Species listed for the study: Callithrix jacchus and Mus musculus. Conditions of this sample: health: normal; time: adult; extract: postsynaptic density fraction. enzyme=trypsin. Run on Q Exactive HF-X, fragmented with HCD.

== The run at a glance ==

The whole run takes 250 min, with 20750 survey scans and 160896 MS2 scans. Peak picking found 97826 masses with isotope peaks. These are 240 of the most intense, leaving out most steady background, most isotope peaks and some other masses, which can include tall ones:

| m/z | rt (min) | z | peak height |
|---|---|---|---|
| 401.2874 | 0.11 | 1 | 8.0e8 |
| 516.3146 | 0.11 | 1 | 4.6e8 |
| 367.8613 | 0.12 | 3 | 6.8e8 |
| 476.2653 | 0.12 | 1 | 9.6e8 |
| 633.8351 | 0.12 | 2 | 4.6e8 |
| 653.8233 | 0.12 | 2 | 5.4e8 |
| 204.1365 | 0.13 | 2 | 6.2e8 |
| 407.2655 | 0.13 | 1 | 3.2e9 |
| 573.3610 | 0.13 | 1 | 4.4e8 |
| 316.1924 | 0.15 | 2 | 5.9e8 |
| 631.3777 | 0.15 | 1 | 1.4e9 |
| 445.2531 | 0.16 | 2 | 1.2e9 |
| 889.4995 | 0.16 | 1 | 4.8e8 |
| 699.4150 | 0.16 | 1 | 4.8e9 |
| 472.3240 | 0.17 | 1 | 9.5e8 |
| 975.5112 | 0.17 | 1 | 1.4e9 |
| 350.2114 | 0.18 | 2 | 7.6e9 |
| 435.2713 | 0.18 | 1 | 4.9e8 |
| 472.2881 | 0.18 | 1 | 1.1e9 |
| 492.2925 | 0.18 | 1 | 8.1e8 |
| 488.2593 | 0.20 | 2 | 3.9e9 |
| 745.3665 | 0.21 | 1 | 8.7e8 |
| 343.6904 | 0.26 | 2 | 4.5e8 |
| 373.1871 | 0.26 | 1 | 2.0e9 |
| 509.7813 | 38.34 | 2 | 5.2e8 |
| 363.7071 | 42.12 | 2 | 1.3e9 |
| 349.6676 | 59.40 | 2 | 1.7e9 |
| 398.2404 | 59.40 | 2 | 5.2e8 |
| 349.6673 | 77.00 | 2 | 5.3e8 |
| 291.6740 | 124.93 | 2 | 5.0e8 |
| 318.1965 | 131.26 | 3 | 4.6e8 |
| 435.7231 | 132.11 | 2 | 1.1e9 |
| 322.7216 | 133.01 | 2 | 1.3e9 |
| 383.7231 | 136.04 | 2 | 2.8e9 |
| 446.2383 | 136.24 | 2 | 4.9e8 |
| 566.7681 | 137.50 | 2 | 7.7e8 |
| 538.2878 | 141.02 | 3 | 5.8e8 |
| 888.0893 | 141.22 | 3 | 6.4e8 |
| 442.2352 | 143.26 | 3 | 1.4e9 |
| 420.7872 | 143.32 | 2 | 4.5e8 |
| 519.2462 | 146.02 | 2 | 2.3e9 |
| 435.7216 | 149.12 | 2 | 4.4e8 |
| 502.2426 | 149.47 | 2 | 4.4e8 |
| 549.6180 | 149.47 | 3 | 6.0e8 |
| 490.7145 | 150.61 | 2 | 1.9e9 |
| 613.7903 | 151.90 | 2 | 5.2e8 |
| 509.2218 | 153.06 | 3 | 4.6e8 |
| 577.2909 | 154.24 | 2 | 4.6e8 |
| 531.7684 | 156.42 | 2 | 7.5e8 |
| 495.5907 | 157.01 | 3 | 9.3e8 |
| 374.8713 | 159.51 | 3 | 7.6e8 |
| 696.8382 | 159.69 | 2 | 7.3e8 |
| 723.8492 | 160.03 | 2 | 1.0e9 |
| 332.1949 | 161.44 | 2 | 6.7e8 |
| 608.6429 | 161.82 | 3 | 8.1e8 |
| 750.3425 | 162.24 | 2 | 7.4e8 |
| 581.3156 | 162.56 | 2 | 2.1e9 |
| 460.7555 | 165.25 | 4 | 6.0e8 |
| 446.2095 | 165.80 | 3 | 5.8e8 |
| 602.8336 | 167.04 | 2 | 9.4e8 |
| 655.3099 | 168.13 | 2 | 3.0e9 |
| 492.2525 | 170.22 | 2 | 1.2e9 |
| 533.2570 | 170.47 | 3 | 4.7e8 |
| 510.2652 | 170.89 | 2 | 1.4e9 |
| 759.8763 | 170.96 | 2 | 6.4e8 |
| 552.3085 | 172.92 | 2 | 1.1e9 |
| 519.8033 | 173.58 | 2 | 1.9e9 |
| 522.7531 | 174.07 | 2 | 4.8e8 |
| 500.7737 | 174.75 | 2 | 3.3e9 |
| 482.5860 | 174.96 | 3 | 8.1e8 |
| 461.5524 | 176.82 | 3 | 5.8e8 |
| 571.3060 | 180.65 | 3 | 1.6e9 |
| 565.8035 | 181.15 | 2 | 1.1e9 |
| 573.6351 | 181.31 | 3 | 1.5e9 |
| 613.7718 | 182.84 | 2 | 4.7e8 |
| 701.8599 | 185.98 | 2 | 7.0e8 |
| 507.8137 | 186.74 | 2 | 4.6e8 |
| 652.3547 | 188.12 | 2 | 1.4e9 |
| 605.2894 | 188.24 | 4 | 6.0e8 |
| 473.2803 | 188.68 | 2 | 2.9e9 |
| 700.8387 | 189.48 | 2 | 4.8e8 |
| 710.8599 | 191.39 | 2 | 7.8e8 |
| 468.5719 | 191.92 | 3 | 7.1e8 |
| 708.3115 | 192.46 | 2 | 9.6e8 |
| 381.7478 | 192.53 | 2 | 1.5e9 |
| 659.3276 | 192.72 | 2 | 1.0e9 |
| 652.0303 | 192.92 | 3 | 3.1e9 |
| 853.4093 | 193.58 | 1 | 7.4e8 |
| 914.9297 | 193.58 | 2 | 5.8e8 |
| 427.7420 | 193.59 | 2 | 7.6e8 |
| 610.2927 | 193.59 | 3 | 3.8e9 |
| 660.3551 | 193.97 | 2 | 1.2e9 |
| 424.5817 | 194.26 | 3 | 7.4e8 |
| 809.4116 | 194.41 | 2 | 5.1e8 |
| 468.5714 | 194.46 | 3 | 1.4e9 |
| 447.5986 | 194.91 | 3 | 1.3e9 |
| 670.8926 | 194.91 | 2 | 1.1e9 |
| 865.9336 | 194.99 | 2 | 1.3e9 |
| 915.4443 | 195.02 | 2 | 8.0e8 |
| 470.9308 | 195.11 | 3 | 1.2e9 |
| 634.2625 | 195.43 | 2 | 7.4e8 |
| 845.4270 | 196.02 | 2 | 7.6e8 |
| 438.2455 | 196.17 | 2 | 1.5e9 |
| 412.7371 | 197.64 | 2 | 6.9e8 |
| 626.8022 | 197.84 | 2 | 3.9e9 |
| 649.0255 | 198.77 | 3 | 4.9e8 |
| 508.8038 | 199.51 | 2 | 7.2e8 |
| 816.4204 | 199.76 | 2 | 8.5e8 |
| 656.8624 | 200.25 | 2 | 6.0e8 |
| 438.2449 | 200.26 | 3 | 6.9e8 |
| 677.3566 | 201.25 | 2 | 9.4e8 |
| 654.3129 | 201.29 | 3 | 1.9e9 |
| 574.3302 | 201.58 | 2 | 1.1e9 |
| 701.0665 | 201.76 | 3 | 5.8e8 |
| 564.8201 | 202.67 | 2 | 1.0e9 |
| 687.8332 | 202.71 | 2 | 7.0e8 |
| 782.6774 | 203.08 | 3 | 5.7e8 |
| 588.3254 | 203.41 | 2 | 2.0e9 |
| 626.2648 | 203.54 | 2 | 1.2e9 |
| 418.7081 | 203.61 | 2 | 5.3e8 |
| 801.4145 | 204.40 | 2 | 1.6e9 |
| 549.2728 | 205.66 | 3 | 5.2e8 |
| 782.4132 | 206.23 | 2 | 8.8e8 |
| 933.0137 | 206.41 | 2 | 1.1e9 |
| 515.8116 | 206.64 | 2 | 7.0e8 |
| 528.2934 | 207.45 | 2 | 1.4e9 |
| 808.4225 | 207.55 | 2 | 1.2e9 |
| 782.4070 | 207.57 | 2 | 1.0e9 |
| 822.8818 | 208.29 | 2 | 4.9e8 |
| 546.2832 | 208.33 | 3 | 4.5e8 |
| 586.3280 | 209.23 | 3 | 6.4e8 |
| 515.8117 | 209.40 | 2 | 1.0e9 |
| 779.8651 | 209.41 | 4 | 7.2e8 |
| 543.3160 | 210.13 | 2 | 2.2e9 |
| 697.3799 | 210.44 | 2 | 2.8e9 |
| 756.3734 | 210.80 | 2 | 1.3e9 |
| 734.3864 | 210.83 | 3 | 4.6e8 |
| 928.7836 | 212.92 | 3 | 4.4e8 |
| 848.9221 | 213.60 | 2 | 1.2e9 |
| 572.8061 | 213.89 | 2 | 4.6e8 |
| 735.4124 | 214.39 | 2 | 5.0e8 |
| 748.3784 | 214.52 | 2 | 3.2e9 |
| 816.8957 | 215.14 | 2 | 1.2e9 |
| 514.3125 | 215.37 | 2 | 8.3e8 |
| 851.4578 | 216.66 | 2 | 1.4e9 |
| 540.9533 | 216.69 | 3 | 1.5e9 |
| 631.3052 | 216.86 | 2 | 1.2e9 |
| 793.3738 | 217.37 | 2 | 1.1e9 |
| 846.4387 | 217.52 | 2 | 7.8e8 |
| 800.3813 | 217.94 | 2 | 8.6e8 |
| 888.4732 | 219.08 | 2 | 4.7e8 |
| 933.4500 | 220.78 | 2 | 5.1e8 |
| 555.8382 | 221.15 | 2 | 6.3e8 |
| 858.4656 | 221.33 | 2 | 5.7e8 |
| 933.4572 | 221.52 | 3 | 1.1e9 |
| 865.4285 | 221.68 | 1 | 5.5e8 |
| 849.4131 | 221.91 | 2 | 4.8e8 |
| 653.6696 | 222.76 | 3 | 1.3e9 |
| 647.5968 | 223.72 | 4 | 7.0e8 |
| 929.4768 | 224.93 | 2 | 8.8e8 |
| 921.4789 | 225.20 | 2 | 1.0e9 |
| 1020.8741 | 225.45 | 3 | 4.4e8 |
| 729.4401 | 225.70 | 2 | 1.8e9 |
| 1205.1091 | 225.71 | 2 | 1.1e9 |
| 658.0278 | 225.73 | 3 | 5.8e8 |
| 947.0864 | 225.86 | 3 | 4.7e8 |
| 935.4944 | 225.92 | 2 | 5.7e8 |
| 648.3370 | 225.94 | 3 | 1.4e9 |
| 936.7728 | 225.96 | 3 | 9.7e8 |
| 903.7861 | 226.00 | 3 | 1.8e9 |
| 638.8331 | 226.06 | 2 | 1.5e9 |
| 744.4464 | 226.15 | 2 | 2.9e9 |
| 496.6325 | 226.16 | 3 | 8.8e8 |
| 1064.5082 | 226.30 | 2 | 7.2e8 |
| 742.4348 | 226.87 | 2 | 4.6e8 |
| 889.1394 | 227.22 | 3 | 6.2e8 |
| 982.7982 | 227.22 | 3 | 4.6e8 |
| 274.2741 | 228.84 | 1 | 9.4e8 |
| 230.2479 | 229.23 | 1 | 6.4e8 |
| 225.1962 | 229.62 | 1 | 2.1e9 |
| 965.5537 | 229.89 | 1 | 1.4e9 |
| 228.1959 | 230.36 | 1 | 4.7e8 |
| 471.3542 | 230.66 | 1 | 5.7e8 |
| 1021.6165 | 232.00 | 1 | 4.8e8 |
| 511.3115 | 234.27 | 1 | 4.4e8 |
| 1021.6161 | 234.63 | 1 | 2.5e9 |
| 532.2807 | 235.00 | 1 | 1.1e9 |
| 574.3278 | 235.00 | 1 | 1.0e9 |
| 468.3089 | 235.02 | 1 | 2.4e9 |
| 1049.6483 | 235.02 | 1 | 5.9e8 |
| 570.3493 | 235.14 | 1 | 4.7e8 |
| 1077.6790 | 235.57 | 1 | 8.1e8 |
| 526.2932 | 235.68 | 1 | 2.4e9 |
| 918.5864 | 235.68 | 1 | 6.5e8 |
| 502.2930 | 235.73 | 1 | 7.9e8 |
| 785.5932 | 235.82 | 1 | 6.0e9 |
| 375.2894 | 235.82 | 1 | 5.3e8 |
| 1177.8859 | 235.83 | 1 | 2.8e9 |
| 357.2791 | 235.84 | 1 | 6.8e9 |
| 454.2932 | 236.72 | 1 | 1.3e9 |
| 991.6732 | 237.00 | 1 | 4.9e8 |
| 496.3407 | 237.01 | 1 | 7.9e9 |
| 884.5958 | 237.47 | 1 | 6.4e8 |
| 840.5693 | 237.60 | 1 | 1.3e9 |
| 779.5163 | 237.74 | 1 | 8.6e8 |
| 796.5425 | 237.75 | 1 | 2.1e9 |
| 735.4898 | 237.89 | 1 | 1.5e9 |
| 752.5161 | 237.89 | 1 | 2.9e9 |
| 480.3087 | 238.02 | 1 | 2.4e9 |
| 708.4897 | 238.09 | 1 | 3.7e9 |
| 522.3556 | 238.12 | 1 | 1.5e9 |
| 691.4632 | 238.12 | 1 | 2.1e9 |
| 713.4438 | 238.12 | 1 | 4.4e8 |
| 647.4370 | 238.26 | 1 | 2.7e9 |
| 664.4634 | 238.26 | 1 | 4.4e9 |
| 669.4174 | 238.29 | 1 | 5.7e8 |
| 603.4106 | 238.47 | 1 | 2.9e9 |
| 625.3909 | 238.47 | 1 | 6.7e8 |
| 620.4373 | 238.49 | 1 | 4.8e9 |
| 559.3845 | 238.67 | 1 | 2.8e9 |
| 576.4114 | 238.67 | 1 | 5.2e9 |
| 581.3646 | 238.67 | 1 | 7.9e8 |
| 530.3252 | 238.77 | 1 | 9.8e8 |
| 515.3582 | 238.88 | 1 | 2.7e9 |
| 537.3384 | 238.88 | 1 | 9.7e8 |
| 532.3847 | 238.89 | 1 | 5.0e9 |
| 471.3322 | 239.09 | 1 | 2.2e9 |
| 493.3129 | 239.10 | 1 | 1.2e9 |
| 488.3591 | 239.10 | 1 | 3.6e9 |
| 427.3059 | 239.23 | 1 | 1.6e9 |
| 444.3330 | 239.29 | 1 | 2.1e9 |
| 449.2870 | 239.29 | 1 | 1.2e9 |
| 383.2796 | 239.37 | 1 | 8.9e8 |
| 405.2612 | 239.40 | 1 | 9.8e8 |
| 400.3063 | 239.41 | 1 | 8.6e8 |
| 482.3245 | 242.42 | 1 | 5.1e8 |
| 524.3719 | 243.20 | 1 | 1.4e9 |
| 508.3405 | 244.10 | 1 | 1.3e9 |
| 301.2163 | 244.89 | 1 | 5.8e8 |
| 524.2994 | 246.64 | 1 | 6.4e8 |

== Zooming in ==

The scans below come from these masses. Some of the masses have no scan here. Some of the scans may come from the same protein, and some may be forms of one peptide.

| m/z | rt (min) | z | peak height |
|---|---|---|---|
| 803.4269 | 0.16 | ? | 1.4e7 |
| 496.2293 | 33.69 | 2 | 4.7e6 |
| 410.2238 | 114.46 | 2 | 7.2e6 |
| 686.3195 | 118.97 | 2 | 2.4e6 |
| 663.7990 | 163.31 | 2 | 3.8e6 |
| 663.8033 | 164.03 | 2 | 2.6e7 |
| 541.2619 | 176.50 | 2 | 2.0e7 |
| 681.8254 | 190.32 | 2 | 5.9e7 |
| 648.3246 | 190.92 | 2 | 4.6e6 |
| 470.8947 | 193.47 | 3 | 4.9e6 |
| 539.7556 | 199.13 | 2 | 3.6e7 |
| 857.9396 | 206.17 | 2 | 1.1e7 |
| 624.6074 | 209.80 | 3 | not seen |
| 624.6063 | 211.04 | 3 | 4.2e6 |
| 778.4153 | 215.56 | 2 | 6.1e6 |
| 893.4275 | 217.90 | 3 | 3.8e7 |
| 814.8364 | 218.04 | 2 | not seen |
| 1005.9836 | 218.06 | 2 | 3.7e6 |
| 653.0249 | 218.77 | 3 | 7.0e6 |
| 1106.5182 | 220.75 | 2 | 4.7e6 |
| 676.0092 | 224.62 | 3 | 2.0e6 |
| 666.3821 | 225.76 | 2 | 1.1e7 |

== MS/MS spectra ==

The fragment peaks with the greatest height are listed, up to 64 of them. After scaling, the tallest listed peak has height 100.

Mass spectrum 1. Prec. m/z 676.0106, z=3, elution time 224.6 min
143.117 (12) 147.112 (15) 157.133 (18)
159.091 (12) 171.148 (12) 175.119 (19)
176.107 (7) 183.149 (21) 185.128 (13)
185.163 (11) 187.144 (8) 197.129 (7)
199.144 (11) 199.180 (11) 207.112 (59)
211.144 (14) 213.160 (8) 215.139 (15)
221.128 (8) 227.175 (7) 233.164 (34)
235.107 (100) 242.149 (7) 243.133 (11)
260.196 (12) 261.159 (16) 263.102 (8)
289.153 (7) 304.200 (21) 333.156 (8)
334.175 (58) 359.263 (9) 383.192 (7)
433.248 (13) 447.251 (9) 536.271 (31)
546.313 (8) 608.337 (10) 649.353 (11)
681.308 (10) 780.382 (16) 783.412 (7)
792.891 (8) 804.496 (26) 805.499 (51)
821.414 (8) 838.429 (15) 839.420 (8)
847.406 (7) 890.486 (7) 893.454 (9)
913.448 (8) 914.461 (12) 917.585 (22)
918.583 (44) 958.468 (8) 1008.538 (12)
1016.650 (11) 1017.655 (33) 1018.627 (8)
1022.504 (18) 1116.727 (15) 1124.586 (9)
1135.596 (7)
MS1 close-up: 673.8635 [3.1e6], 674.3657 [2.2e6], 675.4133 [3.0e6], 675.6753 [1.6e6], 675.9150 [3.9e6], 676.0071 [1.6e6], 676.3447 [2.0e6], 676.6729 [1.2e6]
Call: EGTIGDM[Oxidation]ALLGITESFQVK via the M+1 peak, probability 55%
Protein: T-complex protein 1 subunit beta (CCT2, U3FVV8), if the peptide is right
Assignments: {"y1": 147.11, "y4++": 261.16, "b4-H2O": 383.19, "y5": 608.34, "y7-NH3": 821.41, "y7": 838.43, "y9": 1008.54}

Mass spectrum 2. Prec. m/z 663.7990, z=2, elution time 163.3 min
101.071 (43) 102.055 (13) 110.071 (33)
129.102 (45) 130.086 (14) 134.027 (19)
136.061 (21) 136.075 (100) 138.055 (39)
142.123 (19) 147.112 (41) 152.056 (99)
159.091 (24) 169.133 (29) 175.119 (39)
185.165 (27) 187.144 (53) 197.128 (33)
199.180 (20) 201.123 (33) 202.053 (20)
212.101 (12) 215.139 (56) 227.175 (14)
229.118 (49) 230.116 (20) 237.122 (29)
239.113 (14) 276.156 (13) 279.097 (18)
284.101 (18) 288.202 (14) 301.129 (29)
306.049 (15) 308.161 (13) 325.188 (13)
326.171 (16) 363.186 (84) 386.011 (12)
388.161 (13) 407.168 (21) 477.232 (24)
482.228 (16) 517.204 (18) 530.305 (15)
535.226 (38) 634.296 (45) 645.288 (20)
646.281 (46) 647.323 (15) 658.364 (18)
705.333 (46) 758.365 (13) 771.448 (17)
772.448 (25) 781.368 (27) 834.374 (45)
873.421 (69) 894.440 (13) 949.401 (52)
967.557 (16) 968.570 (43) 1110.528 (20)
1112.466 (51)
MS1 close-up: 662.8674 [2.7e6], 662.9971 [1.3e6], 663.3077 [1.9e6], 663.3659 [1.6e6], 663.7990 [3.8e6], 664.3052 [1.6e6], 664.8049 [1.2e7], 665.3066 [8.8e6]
Call: LTYDEAVQAC[Carboxymethyl]R, probability 90%
Protein: Hyaluronan and proteoglycan link protein 1 (HAPLN1, A0A5F4VX83)
Assignments: {"imm. Q": 101.07, "imm. E": 102.06, "imm. Y": 136.08, "y1": 175.12, "a2": 187.14, "b2-H2O": 197.13, "b2": 215.14, "y3": 407.17, "y4": 535.23, "y5": 634.30, "y6": 705.33, "y7": 834.37, "y8": 949.40, "y9": 1112.47}

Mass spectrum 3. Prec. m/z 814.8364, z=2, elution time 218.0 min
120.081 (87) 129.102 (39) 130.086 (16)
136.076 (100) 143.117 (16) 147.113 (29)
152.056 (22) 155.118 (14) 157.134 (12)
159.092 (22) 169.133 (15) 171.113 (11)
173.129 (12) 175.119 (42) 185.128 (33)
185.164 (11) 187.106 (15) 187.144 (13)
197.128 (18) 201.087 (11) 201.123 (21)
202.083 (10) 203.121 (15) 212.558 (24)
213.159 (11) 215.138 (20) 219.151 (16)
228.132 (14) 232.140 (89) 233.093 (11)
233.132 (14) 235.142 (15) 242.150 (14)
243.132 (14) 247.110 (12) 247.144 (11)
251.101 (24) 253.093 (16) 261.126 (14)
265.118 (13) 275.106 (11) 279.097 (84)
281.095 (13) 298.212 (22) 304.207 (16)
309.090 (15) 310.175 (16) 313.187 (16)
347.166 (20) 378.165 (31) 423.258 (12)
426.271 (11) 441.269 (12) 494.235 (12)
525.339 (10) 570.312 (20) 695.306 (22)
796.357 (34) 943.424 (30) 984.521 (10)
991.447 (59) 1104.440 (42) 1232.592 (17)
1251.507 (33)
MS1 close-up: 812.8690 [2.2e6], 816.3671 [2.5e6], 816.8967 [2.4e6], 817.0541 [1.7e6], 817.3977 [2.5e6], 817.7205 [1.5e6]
Call: YDVFC[Carboxymethyl]FTSNFN[Deamidated]GR, probability 99%
Protein: Hyaluronan and proteoglycan link protein 1 (HAPLN1, A0A5F4VX83)
Assignments: {"imm. F": 120.08, "imm. Y": 136.08, "y1": 175.12, "int SN": 202.08, "int VF-CO": 219.15, "y2": 232.14, "int VF": 247.14, "a2": 251.10, "b2": 279.10, "int FC[Carboxymethyl]-CO": 281.10, "int FC[Carboxymethyl]": 309.09, "y3": 347.17, "b3": 378.17, "y4": 494.24, "y6": 695.31, "y7": 796.36, "y8": 943.42, "y9": 1104.44, "y10": 1251.51}

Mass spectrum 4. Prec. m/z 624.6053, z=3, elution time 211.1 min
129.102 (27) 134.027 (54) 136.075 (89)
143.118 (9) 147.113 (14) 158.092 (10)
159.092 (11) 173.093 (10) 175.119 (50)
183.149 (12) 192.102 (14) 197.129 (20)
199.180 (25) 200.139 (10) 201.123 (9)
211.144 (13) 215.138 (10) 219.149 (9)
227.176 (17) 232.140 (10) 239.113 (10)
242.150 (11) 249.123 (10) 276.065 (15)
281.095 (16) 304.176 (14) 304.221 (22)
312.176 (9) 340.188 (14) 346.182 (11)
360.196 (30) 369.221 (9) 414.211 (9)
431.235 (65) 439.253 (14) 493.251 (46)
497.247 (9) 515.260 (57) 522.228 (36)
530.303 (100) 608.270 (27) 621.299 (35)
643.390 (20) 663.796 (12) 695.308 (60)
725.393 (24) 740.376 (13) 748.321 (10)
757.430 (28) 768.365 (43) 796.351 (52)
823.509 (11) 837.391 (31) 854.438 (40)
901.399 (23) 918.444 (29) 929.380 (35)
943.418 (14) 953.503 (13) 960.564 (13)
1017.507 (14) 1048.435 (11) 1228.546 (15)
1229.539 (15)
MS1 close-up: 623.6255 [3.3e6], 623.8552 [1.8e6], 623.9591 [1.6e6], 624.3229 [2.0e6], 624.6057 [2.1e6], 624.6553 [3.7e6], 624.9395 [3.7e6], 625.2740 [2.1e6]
Against scan 3, the neutral mass is about 243.14 Da heavier. Shared peaks include that scan's y1, y2, y6, y7 and y8. Moved by the same mass: scan 3's b2 to 522.23 (b4 here), b3 to 621.30 (b5 here).
Call: SRYDVFC[Carboxymethyl]FTSN[Deamidated]FNGR, probability 99%
Protein: Hyaluronan and proteoglycan link protein 1 (HAPLN1, A0A5F4VX83)
Assignments: {"imm. Y": 136.08, "y1-NH3": 158.09, "y1": 175.12, "y2": 232.14, "y3": 346.18, "y4": 493.25, "b4": 522.23, "b5": 621.30, "y6": 695.31, "b6": 768.37, "y7": 796.35, "b7": 929.38, "y8": 943.42}

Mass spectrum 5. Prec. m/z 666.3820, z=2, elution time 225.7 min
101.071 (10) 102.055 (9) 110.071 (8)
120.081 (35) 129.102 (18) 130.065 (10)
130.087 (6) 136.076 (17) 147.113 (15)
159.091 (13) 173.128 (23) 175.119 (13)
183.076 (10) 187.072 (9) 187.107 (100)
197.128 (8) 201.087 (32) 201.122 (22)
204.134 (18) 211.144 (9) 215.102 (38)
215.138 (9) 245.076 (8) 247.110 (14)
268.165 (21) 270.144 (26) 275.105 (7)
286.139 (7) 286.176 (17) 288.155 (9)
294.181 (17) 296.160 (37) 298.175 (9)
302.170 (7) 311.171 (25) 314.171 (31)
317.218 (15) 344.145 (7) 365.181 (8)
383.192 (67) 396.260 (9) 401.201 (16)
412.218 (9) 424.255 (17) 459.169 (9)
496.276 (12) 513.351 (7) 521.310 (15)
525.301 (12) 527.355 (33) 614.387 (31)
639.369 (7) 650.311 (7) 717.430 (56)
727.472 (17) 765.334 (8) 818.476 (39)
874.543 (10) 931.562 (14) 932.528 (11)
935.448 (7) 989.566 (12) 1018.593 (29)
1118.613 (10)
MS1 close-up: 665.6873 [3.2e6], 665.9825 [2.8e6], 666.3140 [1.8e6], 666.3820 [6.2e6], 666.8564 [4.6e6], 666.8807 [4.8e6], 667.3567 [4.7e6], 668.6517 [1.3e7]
Call: [Acetyl]-ASLSLTPVNIFK, probability 99%
Protein: T-complex protein 1 subunit beta (CCT2, U3FVV8)
Assignments: {"imm. F": 120.08, "y1-H2O": 129.10, "y1-NH3": 130.09, "y1": 147.11, "b2-H2O": 183.08, "b2": 201.09, "int SLS-H2O": 270.14, "a3": 286.18, "int SLS": 288.16, "y2": 294.18, "b3-H2O": 296.16, "int TPV": 298.18, "int SLT": 302.17, "int PVN": 311.17, "b3": 314.17, "b4-H2O": 383.19, "b4": 401.20, "int TPVN": 412.22, "int PVNI": 424.26, "b5-H2O": 496.28, "y4": 521.31, "y6": 717.43, "y7": 818.48, "y8": 931.56, "y9": 1018.59}
Likely co-fragmented peptide: DVEDFLSPLLGK [z=2] - y2 204.13, b2 215.10, y3 317.22, b3 344.15, b4 459.17, y5 527.36, y6 614.39, y7 727.47, y8 874.54, y9 989.57, y10 1118.61

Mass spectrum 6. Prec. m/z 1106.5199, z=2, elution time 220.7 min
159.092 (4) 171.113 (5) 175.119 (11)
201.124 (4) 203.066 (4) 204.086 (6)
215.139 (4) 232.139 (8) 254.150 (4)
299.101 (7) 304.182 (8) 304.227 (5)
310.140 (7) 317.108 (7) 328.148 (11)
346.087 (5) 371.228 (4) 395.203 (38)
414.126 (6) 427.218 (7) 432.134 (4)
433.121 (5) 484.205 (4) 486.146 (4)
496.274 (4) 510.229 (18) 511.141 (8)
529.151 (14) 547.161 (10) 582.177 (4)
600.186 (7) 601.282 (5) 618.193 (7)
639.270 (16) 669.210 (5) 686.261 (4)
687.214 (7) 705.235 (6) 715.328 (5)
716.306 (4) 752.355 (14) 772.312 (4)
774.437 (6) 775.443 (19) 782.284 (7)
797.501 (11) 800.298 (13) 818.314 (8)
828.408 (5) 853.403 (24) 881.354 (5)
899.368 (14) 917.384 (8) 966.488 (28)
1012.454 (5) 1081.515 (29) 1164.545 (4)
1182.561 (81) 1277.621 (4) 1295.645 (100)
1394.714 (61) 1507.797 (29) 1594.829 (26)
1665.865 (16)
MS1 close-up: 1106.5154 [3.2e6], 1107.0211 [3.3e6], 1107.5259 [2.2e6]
Call: GGSDN[Deamidated]DASLVITDLTLEDYGR, probability 99%
Protein: Hyaluronan and proteoglycan link protein 1 (HAPLN1, A0A5F4VX83)
Assignments: {"y1": 175.12, "int SL": 201.12, "int SD": 203.07, "int IT": 215.14, "y2": 232.14, "b4-H2O": 299.10, "b4": 317.11, "int DN[Deamidated]D": 346.09, "int ASLV": 371.23, "y3": 395.20, "b5-H2O": 414.13, "b5": 432.13, "int SDN[Deamidated]D": 433.12, "y4": 510.23, "b6-H2O": 529.15, "b6": 547.16, "b7-H2O": 600.19, "b7": 618.19, "y5": 639.27, "b8-H2O": 687.21, "b8": 705.24, "y6": 752.36, "b9-H2O": 800.30, "b9": 818.31, "y7": 853.40, "b10-H2O": 899.37, "b10": 917.38, "y8": 966.49, "b11-H2O": 1012.45, "y9": 1081.52, "y10-H2O": 1164.55, "y10": 1182.56, "y11": 1295.65, "y12": 1394.71, "y13": 1507.80, "y14": 1594.83, "y15": 1665.87}

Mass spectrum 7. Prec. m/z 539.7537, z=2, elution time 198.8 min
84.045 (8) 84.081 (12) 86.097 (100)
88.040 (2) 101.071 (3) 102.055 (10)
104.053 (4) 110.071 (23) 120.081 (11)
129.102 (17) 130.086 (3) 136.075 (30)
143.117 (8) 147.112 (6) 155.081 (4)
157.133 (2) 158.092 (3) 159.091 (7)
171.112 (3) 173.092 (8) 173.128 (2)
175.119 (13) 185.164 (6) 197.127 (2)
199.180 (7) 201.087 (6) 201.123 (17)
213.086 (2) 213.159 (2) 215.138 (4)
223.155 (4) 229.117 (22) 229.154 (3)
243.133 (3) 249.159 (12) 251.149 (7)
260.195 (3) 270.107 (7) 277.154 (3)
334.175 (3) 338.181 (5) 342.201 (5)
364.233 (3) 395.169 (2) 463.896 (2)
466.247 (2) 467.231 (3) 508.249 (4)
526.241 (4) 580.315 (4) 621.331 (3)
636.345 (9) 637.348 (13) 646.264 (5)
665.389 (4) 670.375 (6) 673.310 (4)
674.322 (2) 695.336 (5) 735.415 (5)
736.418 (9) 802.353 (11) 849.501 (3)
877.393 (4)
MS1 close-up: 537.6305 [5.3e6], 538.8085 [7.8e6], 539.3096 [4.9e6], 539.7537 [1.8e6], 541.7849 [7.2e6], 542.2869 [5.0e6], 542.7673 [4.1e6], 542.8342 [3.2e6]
Call: LYGVYC[Carboxymethyl]FR, probability 98%
Protein: Hyaluronan and proteoglycan link protein 1 (HAPLN1, A0A5F4VX83)
Assignments: {"imm. L/I": 86.10, "imm. F": 120.08, "imm. Y": 136.08, "y1-NH3": 158.09, "y1": 175.12, "a2": 249.16, "b2": 277.15, "b3": 334.18, "y4": 646.26, "y6": 802.35}

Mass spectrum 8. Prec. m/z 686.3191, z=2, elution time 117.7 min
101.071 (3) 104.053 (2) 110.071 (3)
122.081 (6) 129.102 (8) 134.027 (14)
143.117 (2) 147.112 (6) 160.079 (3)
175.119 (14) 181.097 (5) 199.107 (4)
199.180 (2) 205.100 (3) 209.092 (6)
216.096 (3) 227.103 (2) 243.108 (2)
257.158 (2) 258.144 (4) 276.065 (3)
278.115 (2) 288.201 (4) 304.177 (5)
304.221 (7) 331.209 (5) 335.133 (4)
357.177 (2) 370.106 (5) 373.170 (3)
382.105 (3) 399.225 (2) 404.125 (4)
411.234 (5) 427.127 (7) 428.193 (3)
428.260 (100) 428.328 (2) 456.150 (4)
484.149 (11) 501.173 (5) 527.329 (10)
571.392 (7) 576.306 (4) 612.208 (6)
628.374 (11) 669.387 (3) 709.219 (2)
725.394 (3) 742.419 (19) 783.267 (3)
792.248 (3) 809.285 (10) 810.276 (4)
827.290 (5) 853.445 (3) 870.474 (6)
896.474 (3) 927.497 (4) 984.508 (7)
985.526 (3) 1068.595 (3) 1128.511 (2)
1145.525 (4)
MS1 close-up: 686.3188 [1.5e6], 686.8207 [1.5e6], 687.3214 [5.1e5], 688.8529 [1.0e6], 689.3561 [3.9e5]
Call: EPC[Carboxymethyl]GGQNTVPGVR, probability 99%
Protein: Hyaluronan and proteoglycan link protein 1 (HAPLN1, A0A5F4VX83)
Assignments: {"imm. Q": 101.07, "y1": 175.12, "a2": 199.11, "b2-H2O": 209.09, "int NT": 216.10, "b2": 227.10, "int QN": 243.11, "y2-NH3": 257.16, "int C[Carboxymethyl]GG": 276.07, "y3": 331.21, "b3-H2O": 370.11, "int C[Carboxymethyl]GGQ": 404.13, "y4-NH3": 411.23, "b4-H2O": 427.13, "y4": 428.26, "b5-H2O": 484.15, "int PC[Carboxymethyl]GGQ": 501.17, "y5": 527.33, "b6-H2O": 612.21, "y6": 628.37, "y7-NH3": 725.39, "y7": 742.42, "b8-H2O": 827.29, "y8-NH3": 853.45, "y8": 870.47, "y9": 927.50, "y10": 984.51, "y11-NH3": 1128.51, "y11": 1145.53}

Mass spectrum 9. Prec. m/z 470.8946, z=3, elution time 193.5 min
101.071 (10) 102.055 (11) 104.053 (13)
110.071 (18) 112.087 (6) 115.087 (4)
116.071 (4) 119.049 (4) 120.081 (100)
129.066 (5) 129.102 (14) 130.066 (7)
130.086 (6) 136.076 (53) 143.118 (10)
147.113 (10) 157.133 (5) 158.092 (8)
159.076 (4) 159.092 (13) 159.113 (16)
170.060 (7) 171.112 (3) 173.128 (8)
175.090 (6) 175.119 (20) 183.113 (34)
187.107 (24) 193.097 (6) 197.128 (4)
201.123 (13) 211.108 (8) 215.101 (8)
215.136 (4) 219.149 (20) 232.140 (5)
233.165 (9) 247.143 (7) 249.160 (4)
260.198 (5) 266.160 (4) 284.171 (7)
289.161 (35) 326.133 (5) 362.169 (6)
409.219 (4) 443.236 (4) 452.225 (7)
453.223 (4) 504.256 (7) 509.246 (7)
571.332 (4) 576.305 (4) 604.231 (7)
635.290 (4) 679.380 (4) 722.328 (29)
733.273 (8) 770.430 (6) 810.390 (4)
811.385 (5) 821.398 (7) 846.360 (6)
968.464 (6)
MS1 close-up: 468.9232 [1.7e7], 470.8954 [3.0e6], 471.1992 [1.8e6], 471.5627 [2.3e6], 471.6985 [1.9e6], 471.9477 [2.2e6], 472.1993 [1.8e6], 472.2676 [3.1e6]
Call: EVDVFVSMGYHK, probability 99%
Protein: Hyaluronan and proteoglycan link protein 1 (HAPLN1, A0A5F4VX83)
Assignments: {"a1": 102.06, "imm. M": 104.05, "imm. H": 110.07, "imm. F": 120.08, "y1-H2O": 129.10, "y1-NH3": 130.09, "imm. Y": 136.08, "y1": 147.11, "int VS-CO": 159.11, "int VS": 187.11, "a2": 201.12, "b2-H2O": 211.11, "int VD": 215.10, "int VF-CO": 219.15, "int VF": 247.14, "y2-H2O": 266.16, "y2": 284.17, "b3-H2O": 326.13, "int DVF": 362.17, "y4": 504.26, "y5": 635.29, "y6": 722.33, "y7": 821.40, "y8": 968.46}

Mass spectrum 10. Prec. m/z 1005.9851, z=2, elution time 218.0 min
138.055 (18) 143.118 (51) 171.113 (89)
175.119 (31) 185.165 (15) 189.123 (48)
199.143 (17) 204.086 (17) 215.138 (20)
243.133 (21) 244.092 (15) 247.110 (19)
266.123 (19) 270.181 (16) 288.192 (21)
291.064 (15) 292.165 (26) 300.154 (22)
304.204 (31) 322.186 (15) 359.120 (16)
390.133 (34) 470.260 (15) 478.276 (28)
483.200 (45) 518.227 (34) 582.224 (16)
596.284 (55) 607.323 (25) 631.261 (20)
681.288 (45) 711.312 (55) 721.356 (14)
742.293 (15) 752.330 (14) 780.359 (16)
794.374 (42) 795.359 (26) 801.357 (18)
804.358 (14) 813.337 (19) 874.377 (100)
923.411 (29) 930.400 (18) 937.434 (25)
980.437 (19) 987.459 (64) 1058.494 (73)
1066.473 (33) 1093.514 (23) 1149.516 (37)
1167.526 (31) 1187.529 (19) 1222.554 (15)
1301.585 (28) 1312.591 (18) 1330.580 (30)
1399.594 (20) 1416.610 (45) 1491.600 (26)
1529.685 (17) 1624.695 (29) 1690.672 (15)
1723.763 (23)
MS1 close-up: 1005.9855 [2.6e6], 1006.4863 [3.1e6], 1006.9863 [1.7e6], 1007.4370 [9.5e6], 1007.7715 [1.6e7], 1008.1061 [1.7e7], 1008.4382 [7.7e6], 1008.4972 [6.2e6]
Call: YKC[Carboxymethyl]EVIEGLEDDTAVVAV, probability 99%
Protein: Hyaluronan and proteoglycan link protein 1 (HAPLN1, A0A5F4VX83)
Assignments: {"y2-H2O": 171.11, "y2": 189.12, "y3-H2O": 270.18, "y3": 288.19, "b2": 292.17, "b4": 582.22, "b5": 681.29, "b6": 794.37, "b7": 923.41, "b8": 980.44, "b9": 1093.51, "b10": 1222.55, "b14": 1624.70, "b15": 1723.76}

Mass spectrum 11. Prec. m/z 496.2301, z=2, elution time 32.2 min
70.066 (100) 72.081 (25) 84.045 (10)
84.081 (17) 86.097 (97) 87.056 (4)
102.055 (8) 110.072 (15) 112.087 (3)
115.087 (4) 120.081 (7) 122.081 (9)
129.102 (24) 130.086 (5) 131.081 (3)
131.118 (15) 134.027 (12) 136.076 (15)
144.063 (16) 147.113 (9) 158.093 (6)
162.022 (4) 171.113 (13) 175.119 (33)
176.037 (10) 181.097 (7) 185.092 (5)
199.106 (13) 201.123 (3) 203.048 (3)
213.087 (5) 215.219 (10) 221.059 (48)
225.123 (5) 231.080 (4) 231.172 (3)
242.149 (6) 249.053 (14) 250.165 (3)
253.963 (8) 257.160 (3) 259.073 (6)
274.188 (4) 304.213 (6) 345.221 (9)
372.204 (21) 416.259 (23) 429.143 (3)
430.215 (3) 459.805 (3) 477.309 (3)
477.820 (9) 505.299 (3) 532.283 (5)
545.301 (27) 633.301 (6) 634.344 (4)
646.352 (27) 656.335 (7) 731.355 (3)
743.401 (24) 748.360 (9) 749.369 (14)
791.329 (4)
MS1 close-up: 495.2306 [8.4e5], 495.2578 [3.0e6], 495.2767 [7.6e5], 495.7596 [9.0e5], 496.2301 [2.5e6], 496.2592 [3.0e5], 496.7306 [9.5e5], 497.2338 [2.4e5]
Call: C[Carboxymethyl]SPTEAAVR, probability 99%
Protein: Hyaluronan and proteoglycan link protein 1 (HAPLN1, A0A5F4VX83)
Assignments: {"imm. P": 70.07, "imm. V": 72.08, "imm. E-H2O": 84.05, "imm. E": 102.06, "imm. R-NH3": 112.09, "a1": 134.03, "y1-NH3": 158.09, "int AV": 171.11, "y1": 175.12, "int PT-H2O": 181.10, "int SP": 185.09, "int PT": 199.11, "a2": 221.06, "int AAV": 242.15, "b2": 249.05, "y2-NH3": 257.16, "y2": 274.19, "y3": 345.22, "y7++": 372.20, "y4": 416.26, "b4-H2O": 429.14, "y5": 545.30, "y6": 646.35, "y7": 743.40}

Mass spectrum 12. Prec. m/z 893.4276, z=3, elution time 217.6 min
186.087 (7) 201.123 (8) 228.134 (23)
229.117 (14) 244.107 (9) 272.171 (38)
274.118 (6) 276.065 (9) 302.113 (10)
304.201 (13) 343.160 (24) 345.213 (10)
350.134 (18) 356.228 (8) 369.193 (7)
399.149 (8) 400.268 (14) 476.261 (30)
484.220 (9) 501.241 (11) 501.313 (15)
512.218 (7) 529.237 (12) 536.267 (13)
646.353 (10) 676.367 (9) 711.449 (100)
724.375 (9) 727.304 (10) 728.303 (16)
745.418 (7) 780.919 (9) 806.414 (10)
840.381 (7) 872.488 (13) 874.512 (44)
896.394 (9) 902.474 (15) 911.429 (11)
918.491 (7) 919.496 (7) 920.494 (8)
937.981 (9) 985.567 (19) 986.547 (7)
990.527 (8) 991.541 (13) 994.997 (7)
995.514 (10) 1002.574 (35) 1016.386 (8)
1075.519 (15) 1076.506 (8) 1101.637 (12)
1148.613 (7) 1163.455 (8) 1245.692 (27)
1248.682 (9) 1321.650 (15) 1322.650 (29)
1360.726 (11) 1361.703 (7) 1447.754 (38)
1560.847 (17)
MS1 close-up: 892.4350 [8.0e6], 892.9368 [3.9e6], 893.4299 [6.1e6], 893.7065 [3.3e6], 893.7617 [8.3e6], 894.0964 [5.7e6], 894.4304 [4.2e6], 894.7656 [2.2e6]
Call: GGLDWC[Carboxymethyl]NAGWLSDGSVQYPITKPR, probability 99%
Protein: Hyaluronan and proteoglycan link protein 1 (HAPLN1, A0A5F4VX83)
Assignments: {"int NA": 186.09, "int LS": 201.12, "b3": 228.13, "int LD": 229.12, "int GW": 244.11, "y2": 272.17, "int DW-CO": 274.12, "int C[Carboxymethyl]N": 276.07, "int DW": 302.11, "b4": 343.16, "y6++": 356.23, "y3": 400.27, "a5": 501.24, "y4": 501.31, "b5": 529.24, "y6": 711.45, "y13++": 724.38, "y14++": 780.92, "y7": 874.51, "y16++": 902.47, "y17++": 937.98, "y18++": 995.00, "y8": 1002.57, "y19++": 1075.52, "y9": 1101.64, "y11": 1245.69, "y12": 1360.73, "y13": 1447.75, "y14": 1560.85}

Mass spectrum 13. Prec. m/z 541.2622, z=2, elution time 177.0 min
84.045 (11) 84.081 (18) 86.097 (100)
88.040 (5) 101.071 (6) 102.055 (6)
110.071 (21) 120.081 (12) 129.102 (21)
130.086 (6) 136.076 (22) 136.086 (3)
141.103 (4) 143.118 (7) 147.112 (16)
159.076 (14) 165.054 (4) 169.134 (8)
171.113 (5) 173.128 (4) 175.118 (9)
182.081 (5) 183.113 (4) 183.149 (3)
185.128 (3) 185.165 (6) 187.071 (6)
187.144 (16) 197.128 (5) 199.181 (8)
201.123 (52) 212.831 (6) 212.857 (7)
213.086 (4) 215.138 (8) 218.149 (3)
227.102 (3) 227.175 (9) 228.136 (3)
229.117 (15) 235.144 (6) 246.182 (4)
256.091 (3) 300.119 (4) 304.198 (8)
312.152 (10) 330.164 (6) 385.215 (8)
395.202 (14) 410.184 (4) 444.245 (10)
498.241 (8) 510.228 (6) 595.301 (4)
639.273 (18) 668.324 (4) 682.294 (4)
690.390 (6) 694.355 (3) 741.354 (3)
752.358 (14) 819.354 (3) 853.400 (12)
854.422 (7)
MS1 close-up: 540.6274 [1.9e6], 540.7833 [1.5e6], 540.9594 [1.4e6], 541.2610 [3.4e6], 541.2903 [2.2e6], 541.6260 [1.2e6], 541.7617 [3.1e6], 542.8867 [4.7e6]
Compared with scan 6, the neutral mass is about 1130.52 Da lighter. Shared peaks include that scan's y1, y3, y4, y5, y6 and y7.
Call: DLTLEDYGR, probability 99%
Protein: Hyaluronan and proteoglycan link protein 1 (HAPLN1, A0A5F4VX83)
Assignments: {"imm. E-H2O": 84.05, "imm. L/I": 86.10, "a1": 88.04, "imm. E": 102.06, "imm. Y": 136.08, "y1": 175.12, "int LT-CO": 187.14, "int LT-H2O": 197.13, "a2": 201.12, "int LT": 215.14, "b2": 229.12, "b3-H2O": 312.15, "b3": 330.16, "y3": 395.20, "y4": 510.23, "y5": 639.27, "y6": 752.36, "y7": 853.40}

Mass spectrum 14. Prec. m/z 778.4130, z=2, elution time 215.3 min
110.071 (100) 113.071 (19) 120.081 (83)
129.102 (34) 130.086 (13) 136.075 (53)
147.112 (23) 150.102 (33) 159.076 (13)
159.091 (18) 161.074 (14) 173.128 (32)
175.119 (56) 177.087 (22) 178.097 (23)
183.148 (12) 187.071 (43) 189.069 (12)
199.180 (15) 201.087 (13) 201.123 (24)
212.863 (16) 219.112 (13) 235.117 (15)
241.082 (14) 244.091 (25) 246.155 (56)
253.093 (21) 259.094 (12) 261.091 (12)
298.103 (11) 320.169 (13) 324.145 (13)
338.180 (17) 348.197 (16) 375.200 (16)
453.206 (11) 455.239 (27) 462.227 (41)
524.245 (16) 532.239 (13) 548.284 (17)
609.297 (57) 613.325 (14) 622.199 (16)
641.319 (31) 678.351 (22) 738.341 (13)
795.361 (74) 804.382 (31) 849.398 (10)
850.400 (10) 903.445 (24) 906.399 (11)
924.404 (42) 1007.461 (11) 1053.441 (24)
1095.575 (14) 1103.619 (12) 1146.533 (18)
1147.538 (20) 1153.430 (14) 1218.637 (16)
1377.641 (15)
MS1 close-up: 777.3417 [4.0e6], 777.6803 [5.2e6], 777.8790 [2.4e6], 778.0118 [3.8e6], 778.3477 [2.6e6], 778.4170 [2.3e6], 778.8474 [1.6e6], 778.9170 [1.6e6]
Call: SLHDALC[Carboxymethyl]VLAQTVK, probability 90%
Protein: T-complex protein 1 subunit beta (CCT2, U3FVV8)
Assignments: {"imm. H": 110.07, "y1-H2O": 129.10, "y1-NH3": 130.09, "y1": 147.11, "a2": 173.13, "b2": 201.12, "b3-H2O": 320.17, "b3": 338.18, "b4": 453.21, "b5": 524.25, "y12++": 678.35, "y10": 1103.62, "y11": 1218.64}

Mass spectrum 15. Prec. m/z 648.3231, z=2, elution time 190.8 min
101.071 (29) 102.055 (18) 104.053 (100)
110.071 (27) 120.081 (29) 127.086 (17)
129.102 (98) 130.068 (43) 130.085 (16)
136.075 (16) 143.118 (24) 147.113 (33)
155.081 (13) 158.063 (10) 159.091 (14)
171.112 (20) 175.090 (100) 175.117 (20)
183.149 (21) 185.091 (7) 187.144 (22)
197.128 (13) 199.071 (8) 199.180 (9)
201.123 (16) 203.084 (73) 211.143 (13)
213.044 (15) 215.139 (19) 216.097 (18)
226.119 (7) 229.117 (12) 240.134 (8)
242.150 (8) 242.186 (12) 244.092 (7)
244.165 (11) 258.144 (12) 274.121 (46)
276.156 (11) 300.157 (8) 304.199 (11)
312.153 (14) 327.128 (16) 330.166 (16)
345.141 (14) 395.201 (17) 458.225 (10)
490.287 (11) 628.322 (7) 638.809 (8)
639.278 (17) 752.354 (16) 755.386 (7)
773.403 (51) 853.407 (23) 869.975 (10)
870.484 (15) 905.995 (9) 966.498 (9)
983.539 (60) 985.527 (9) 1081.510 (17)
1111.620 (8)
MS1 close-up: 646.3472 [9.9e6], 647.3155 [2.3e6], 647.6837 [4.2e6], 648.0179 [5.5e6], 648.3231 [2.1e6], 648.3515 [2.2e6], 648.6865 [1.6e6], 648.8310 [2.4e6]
Relative to scan 13, the neutral mass is about 214.12 Da heavier. Recurring here: scan 13's y1, y3, y5, y6 and y7.
Call: ITDLTLEDYGR, probability 90%
Protein: Hyaluronan and proteoglycan link protein 1 (HAPLN1, A0A5F4VX83)
Assignments: {"imm. E": 102.06, "imm. Y": 136.08, "y1": 175.12, "a2": 187.14, "b2-H2O": 197.13, "b2": 215.14, "b3-H2O": 312.15, "b3": 330.17, "y3": 395.20, "y5": 639.28, "y6": 752.35, "y7": 853.41, "y8": 966.50, "y9": 1081.51}

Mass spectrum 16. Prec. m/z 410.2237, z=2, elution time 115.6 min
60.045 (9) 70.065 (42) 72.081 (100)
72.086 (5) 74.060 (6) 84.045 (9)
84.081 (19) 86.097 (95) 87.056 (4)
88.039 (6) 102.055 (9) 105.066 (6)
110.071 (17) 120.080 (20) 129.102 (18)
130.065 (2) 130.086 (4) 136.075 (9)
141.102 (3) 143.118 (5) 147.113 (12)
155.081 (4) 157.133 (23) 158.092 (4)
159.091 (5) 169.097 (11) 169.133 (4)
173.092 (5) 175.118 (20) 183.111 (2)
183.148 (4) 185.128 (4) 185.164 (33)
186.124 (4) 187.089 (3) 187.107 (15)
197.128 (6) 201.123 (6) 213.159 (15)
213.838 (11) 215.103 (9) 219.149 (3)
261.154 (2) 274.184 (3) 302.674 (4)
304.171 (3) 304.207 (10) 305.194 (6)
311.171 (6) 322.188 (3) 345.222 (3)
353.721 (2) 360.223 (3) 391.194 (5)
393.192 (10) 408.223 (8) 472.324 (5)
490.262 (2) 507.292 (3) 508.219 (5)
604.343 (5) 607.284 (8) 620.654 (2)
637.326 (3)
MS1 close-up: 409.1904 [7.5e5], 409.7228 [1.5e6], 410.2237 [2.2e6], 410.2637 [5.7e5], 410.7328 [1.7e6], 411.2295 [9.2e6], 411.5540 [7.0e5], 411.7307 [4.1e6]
Call: VLVDMSR, probability 35%
Protein: T-complex protein 1 subunit beta (CCT2, U3FVV8), if the peptide is right
Assignments: {"imm. S": 60.05, "imm. V": 72.08, "imm. L/I": 86.10, "imm. D": 88.04, "y1-NH3": 158.09, "y1": 175.12, "a2": 185.16, "int VD-CO": 187.11, "b2": 213.16, "int VD": 215.10, "y3": 393.19, "y4": 508.22, "y5": 607.28}

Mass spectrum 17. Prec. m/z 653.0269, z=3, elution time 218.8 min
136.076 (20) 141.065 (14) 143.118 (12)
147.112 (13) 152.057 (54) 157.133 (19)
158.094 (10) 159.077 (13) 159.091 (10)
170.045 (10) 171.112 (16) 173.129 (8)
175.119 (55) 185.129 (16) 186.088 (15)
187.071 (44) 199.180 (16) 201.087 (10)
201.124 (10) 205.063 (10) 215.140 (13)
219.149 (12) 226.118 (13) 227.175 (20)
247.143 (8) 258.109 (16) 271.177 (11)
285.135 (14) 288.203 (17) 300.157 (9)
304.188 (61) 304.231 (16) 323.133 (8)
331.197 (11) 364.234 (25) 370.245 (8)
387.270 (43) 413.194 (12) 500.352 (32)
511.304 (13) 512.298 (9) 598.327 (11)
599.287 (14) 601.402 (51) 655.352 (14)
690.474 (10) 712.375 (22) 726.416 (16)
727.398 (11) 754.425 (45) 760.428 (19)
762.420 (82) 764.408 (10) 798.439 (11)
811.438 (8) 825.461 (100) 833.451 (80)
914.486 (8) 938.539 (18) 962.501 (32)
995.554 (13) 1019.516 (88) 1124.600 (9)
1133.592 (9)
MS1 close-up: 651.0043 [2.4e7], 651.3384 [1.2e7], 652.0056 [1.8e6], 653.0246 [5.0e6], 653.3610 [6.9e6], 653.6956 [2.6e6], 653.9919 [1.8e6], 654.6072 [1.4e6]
Call: LIHFSGVALGEAC[Carboxymethyl]TIVLR, probability 99%
Protein: T-complex protein 1 subunit beta (CCT2, U3FVV8)
Assignments: {"int VA-CO": 143.12, "int AL-CO": 157.13, "y1-NH3": 158.09, "int GE-CO": 159.08, "int VA": 171.11, "y1": 175.12, "int AL": 185.13, "int GE": 187.07, "a2": 199.18, "int EA": 201.09, "int TI": 215.14, "b2": 227.18, "int GEA": 258.11, "y2-NH3": 271.18, "int HF": 285.14, "y2": 288.20, "int LGE": 300.16, "b3": 364.23, "y3-NH3": 370.25, "y3": 387.27, "y4": 500.35, "b4": 511.30, "b5": 598.33, "y5": 601.40, "b6": 655.35, "b7": 754.43, "y6": 762.42, "b8": 825.46, "y7": 833.45, "b9": 938.54, "y8": 962.50, "b10": 995.55, "y9": 1019.52, "b11": 1124.60}

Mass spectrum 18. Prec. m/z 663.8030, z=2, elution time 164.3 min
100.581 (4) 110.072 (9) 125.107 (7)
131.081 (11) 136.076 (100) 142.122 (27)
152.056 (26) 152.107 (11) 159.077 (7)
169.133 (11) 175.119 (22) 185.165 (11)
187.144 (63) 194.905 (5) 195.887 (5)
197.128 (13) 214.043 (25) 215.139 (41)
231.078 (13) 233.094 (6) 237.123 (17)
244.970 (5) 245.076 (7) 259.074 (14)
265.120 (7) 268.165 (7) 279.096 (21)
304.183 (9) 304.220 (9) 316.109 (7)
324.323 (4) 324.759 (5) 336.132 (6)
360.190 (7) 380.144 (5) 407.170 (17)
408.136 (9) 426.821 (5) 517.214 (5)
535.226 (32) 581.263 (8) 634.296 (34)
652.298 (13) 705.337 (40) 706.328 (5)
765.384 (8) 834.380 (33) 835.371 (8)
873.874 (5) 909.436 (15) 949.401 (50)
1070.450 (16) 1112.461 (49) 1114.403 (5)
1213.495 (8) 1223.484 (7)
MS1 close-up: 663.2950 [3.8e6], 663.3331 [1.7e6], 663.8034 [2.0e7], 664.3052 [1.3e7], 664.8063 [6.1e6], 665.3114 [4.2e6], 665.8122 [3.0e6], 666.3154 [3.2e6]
Same precursor as scan 2. The peaks in common include scan 2's y1, y3, y4, y5, y6, y7, y8 and y9.
Call: LTYDEAVQAC[Carboxymethyl]R, probability 99%
Protein: Hyaluronan and proteoglycan link protein 1 (HAPLN1, A0A5F4VX83)
Assignments: {"imm. Y": 136.08, "y1": 175.12, "a2": 187.14, "b2-H2O": 197.13, "b2": 215.14, "int TY-CO": 237.12, "int DE": 245.08, "int TY": 265.12, "int YD": 279.10, "y2": 336.13, "b3-H2O": 360.19, "int TYD": 380.14, "y3": 407.17, "int YDE": 408.14, "y4-H2O": 517.21, "y4": 535.23, "y5": 634.30, "y6": 705.34, "y7": 834.38, "y8": 949.40, "y9": 1112.46, "y10": 1213.50}

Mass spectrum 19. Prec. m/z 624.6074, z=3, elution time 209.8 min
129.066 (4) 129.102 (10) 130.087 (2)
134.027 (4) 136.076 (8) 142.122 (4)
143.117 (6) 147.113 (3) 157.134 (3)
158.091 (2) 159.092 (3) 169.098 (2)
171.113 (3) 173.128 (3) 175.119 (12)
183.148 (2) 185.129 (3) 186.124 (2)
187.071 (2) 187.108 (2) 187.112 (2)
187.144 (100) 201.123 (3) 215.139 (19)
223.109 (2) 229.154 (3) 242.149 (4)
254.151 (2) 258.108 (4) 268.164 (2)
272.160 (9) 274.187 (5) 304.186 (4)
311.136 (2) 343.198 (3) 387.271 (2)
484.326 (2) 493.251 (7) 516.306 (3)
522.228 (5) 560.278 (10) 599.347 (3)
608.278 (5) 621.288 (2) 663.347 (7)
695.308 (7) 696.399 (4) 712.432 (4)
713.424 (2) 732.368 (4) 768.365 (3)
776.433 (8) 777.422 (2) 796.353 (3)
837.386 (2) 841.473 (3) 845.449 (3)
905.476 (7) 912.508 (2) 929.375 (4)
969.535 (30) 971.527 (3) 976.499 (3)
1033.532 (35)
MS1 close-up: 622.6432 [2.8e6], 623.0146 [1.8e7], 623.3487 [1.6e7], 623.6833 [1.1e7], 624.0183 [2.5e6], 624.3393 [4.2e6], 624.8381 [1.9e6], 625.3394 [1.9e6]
The same precursor as scan 4. Recurring here: scan 4's b4, b5, b6, b7, y1, y4, y6 and y7.
Call: SRYDVFC[Carboxymethyl]FTSN[Deamidated]FNGR, probability 85%
Protein: Hyaluronan and proteoglycan link protein 1 (HAPLN1, A0A5F4VX83)
Assignments: {"imm. Y": 136.08, "y1-NH3": 158.09, "y1": 175.12, "y4": 493.25, "b4": 522.23, "y5": 608.28, "b5": 621.29, "y6": 695.31, "b6": 768.37, "y7": 796.35, "b7": 929.38}

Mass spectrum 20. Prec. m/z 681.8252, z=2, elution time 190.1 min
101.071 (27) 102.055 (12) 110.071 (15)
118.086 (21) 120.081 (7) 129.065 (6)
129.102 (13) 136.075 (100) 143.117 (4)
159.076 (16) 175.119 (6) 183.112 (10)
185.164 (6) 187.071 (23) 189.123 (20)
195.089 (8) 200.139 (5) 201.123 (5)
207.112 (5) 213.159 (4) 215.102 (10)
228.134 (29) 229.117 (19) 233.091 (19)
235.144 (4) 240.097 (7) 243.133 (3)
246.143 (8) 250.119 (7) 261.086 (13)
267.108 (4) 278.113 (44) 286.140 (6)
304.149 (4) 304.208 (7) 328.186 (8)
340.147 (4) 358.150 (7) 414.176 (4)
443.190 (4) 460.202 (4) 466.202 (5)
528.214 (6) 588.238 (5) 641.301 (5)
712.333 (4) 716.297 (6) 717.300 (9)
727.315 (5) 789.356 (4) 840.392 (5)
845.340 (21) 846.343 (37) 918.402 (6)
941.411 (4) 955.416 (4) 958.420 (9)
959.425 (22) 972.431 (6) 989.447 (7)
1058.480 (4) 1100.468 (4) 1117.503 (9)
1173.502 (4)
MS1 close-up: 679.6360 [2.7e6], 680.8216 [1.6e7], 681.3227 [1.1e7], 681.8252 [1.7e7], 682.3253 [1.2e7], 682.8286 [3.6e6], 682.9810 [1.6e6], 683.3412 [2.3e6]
Call: YNLNFHEAQQV, probability 99%
Protein: Hyaluronan and proteoglycan link protein 1 (HAPLN1, A0A5F4VX83)
Assignments: {"imm. Q": 101.07, "imm. E": 102.06, "imm. H": 110.07, "y1": 118.09, "imm. F": 120.08, "imm. Y": 136.08, "y2-H2O": 228.13, "y2-NH3": 229.12, "y2": 246.14, "a2": 250.12, "b2-NH3": 261.09, "b2": 278.11, "int FHE": 414.18, "int HEAQ": 466.20, "b6": 789.36, "y7-H2O": 840.39, "b7": 918.40, "y8-NH3": 955.42, "b8-NH3": 972.43, "b8": 989.45, "b9-NH3": 1100.47, "b9": 1117.50}

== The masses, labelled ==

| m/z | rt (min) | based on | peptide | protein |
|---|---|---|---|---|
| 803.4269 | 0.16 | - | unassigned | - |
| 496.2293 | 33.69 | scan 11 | C[Carboxymethyl]SPTEAAVR | HAPLN1 |
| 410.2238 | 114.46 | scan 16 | VLVDMSR (only a guess) | CCT2, if the peptide is right |
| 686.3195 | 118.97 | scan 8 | EPC[Carboxymethyl]GGQNTVPGVR | HAPLN1 |
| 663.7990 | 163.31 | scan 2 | LTYDEAVQAC[Carboxymethyl]R | HAPLN1 |
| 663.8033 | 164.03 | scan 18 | LTYDEAVQAC[Carboxymethyl]R | HAPLN1 |
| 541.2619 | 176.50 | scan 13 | DLTLEDYGR | HAPLN1 |
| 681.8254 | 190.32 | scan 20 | YNLNFHEAQQV | HAPLN1 |
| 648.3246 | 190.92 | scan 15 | ITDLTLEDYGR | HAPLN1 |
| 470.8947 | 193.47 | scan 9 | EVDVFVSMGYHK | HAPLN1 |
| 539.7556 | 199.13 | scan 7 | LYGVYC[Carboxymethyl]FR | HAPLN1 |
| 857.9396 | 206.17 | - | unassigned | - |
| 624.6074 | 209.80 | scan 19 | SRYDVFC[Carboxymethyl]FTSN[Deamidated]FNGR | HAPLN1 |
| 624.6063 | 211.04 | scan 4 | SRYDVFC[Carboxymethyl]FTSN[Deamidated]FNGR | HAPLN1 |
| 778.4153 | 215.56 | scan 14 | SLHDALC[Carboxymethyl]VLAQTVK | CCT2 |
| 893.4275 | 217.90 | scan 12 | GGLDWC[Carboxymethyl]NAGWLSDGSVQYPITKPR | HAPLN1 |
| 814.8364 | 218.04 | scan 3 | YDVFC[Carboxymethyl]FTSNFN[Deamidated]GR | HAPLN1 |
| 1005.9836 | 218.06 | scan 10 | YKC[Carboxymethyl]EVIEGLEDDTAVVAV | HAPLN1 |
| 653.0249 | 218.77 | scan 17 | LIHFSGVALGEAC[Carboxymethyl]TIVLR | CCT2 |
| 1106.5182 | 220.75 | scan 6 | GGSDN[Deamidated]DASLVITDLTLEDYGR | HAPLN1 |
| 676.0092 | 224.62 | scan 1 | EGTIGDM[Oxidation]ALLGITESFQVK via the M+1 peak (uncertain) | CCT2, if the peptide is right |
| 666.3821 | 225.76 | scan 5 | [Acetyl]-ASLSLTPVNIFK | CCT2 |

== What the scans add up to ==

- Scans 2, 3, 4, 6, 7, 8, 9, 10, 11, 12, 13, 15, 18, 19 and 20: 13 peptides of Hyaluronan and proteoglycan link protein 1 (HAPLN1, A0A5F4VX83). These scans cover residues 100-111, 125-163, 179-189, 209-245, 255-269, 279-289, 334-342 and 353-360 of its 363 residues.
- Scans 5, 14 and 17: 3 peptides of T-complex protein 1 subunit beta (CCT2, U3FVV8). These scans cover residues 2-13, 359-376 and 389-402 of its 535 residues. Scans 1 and 16 may belong here too.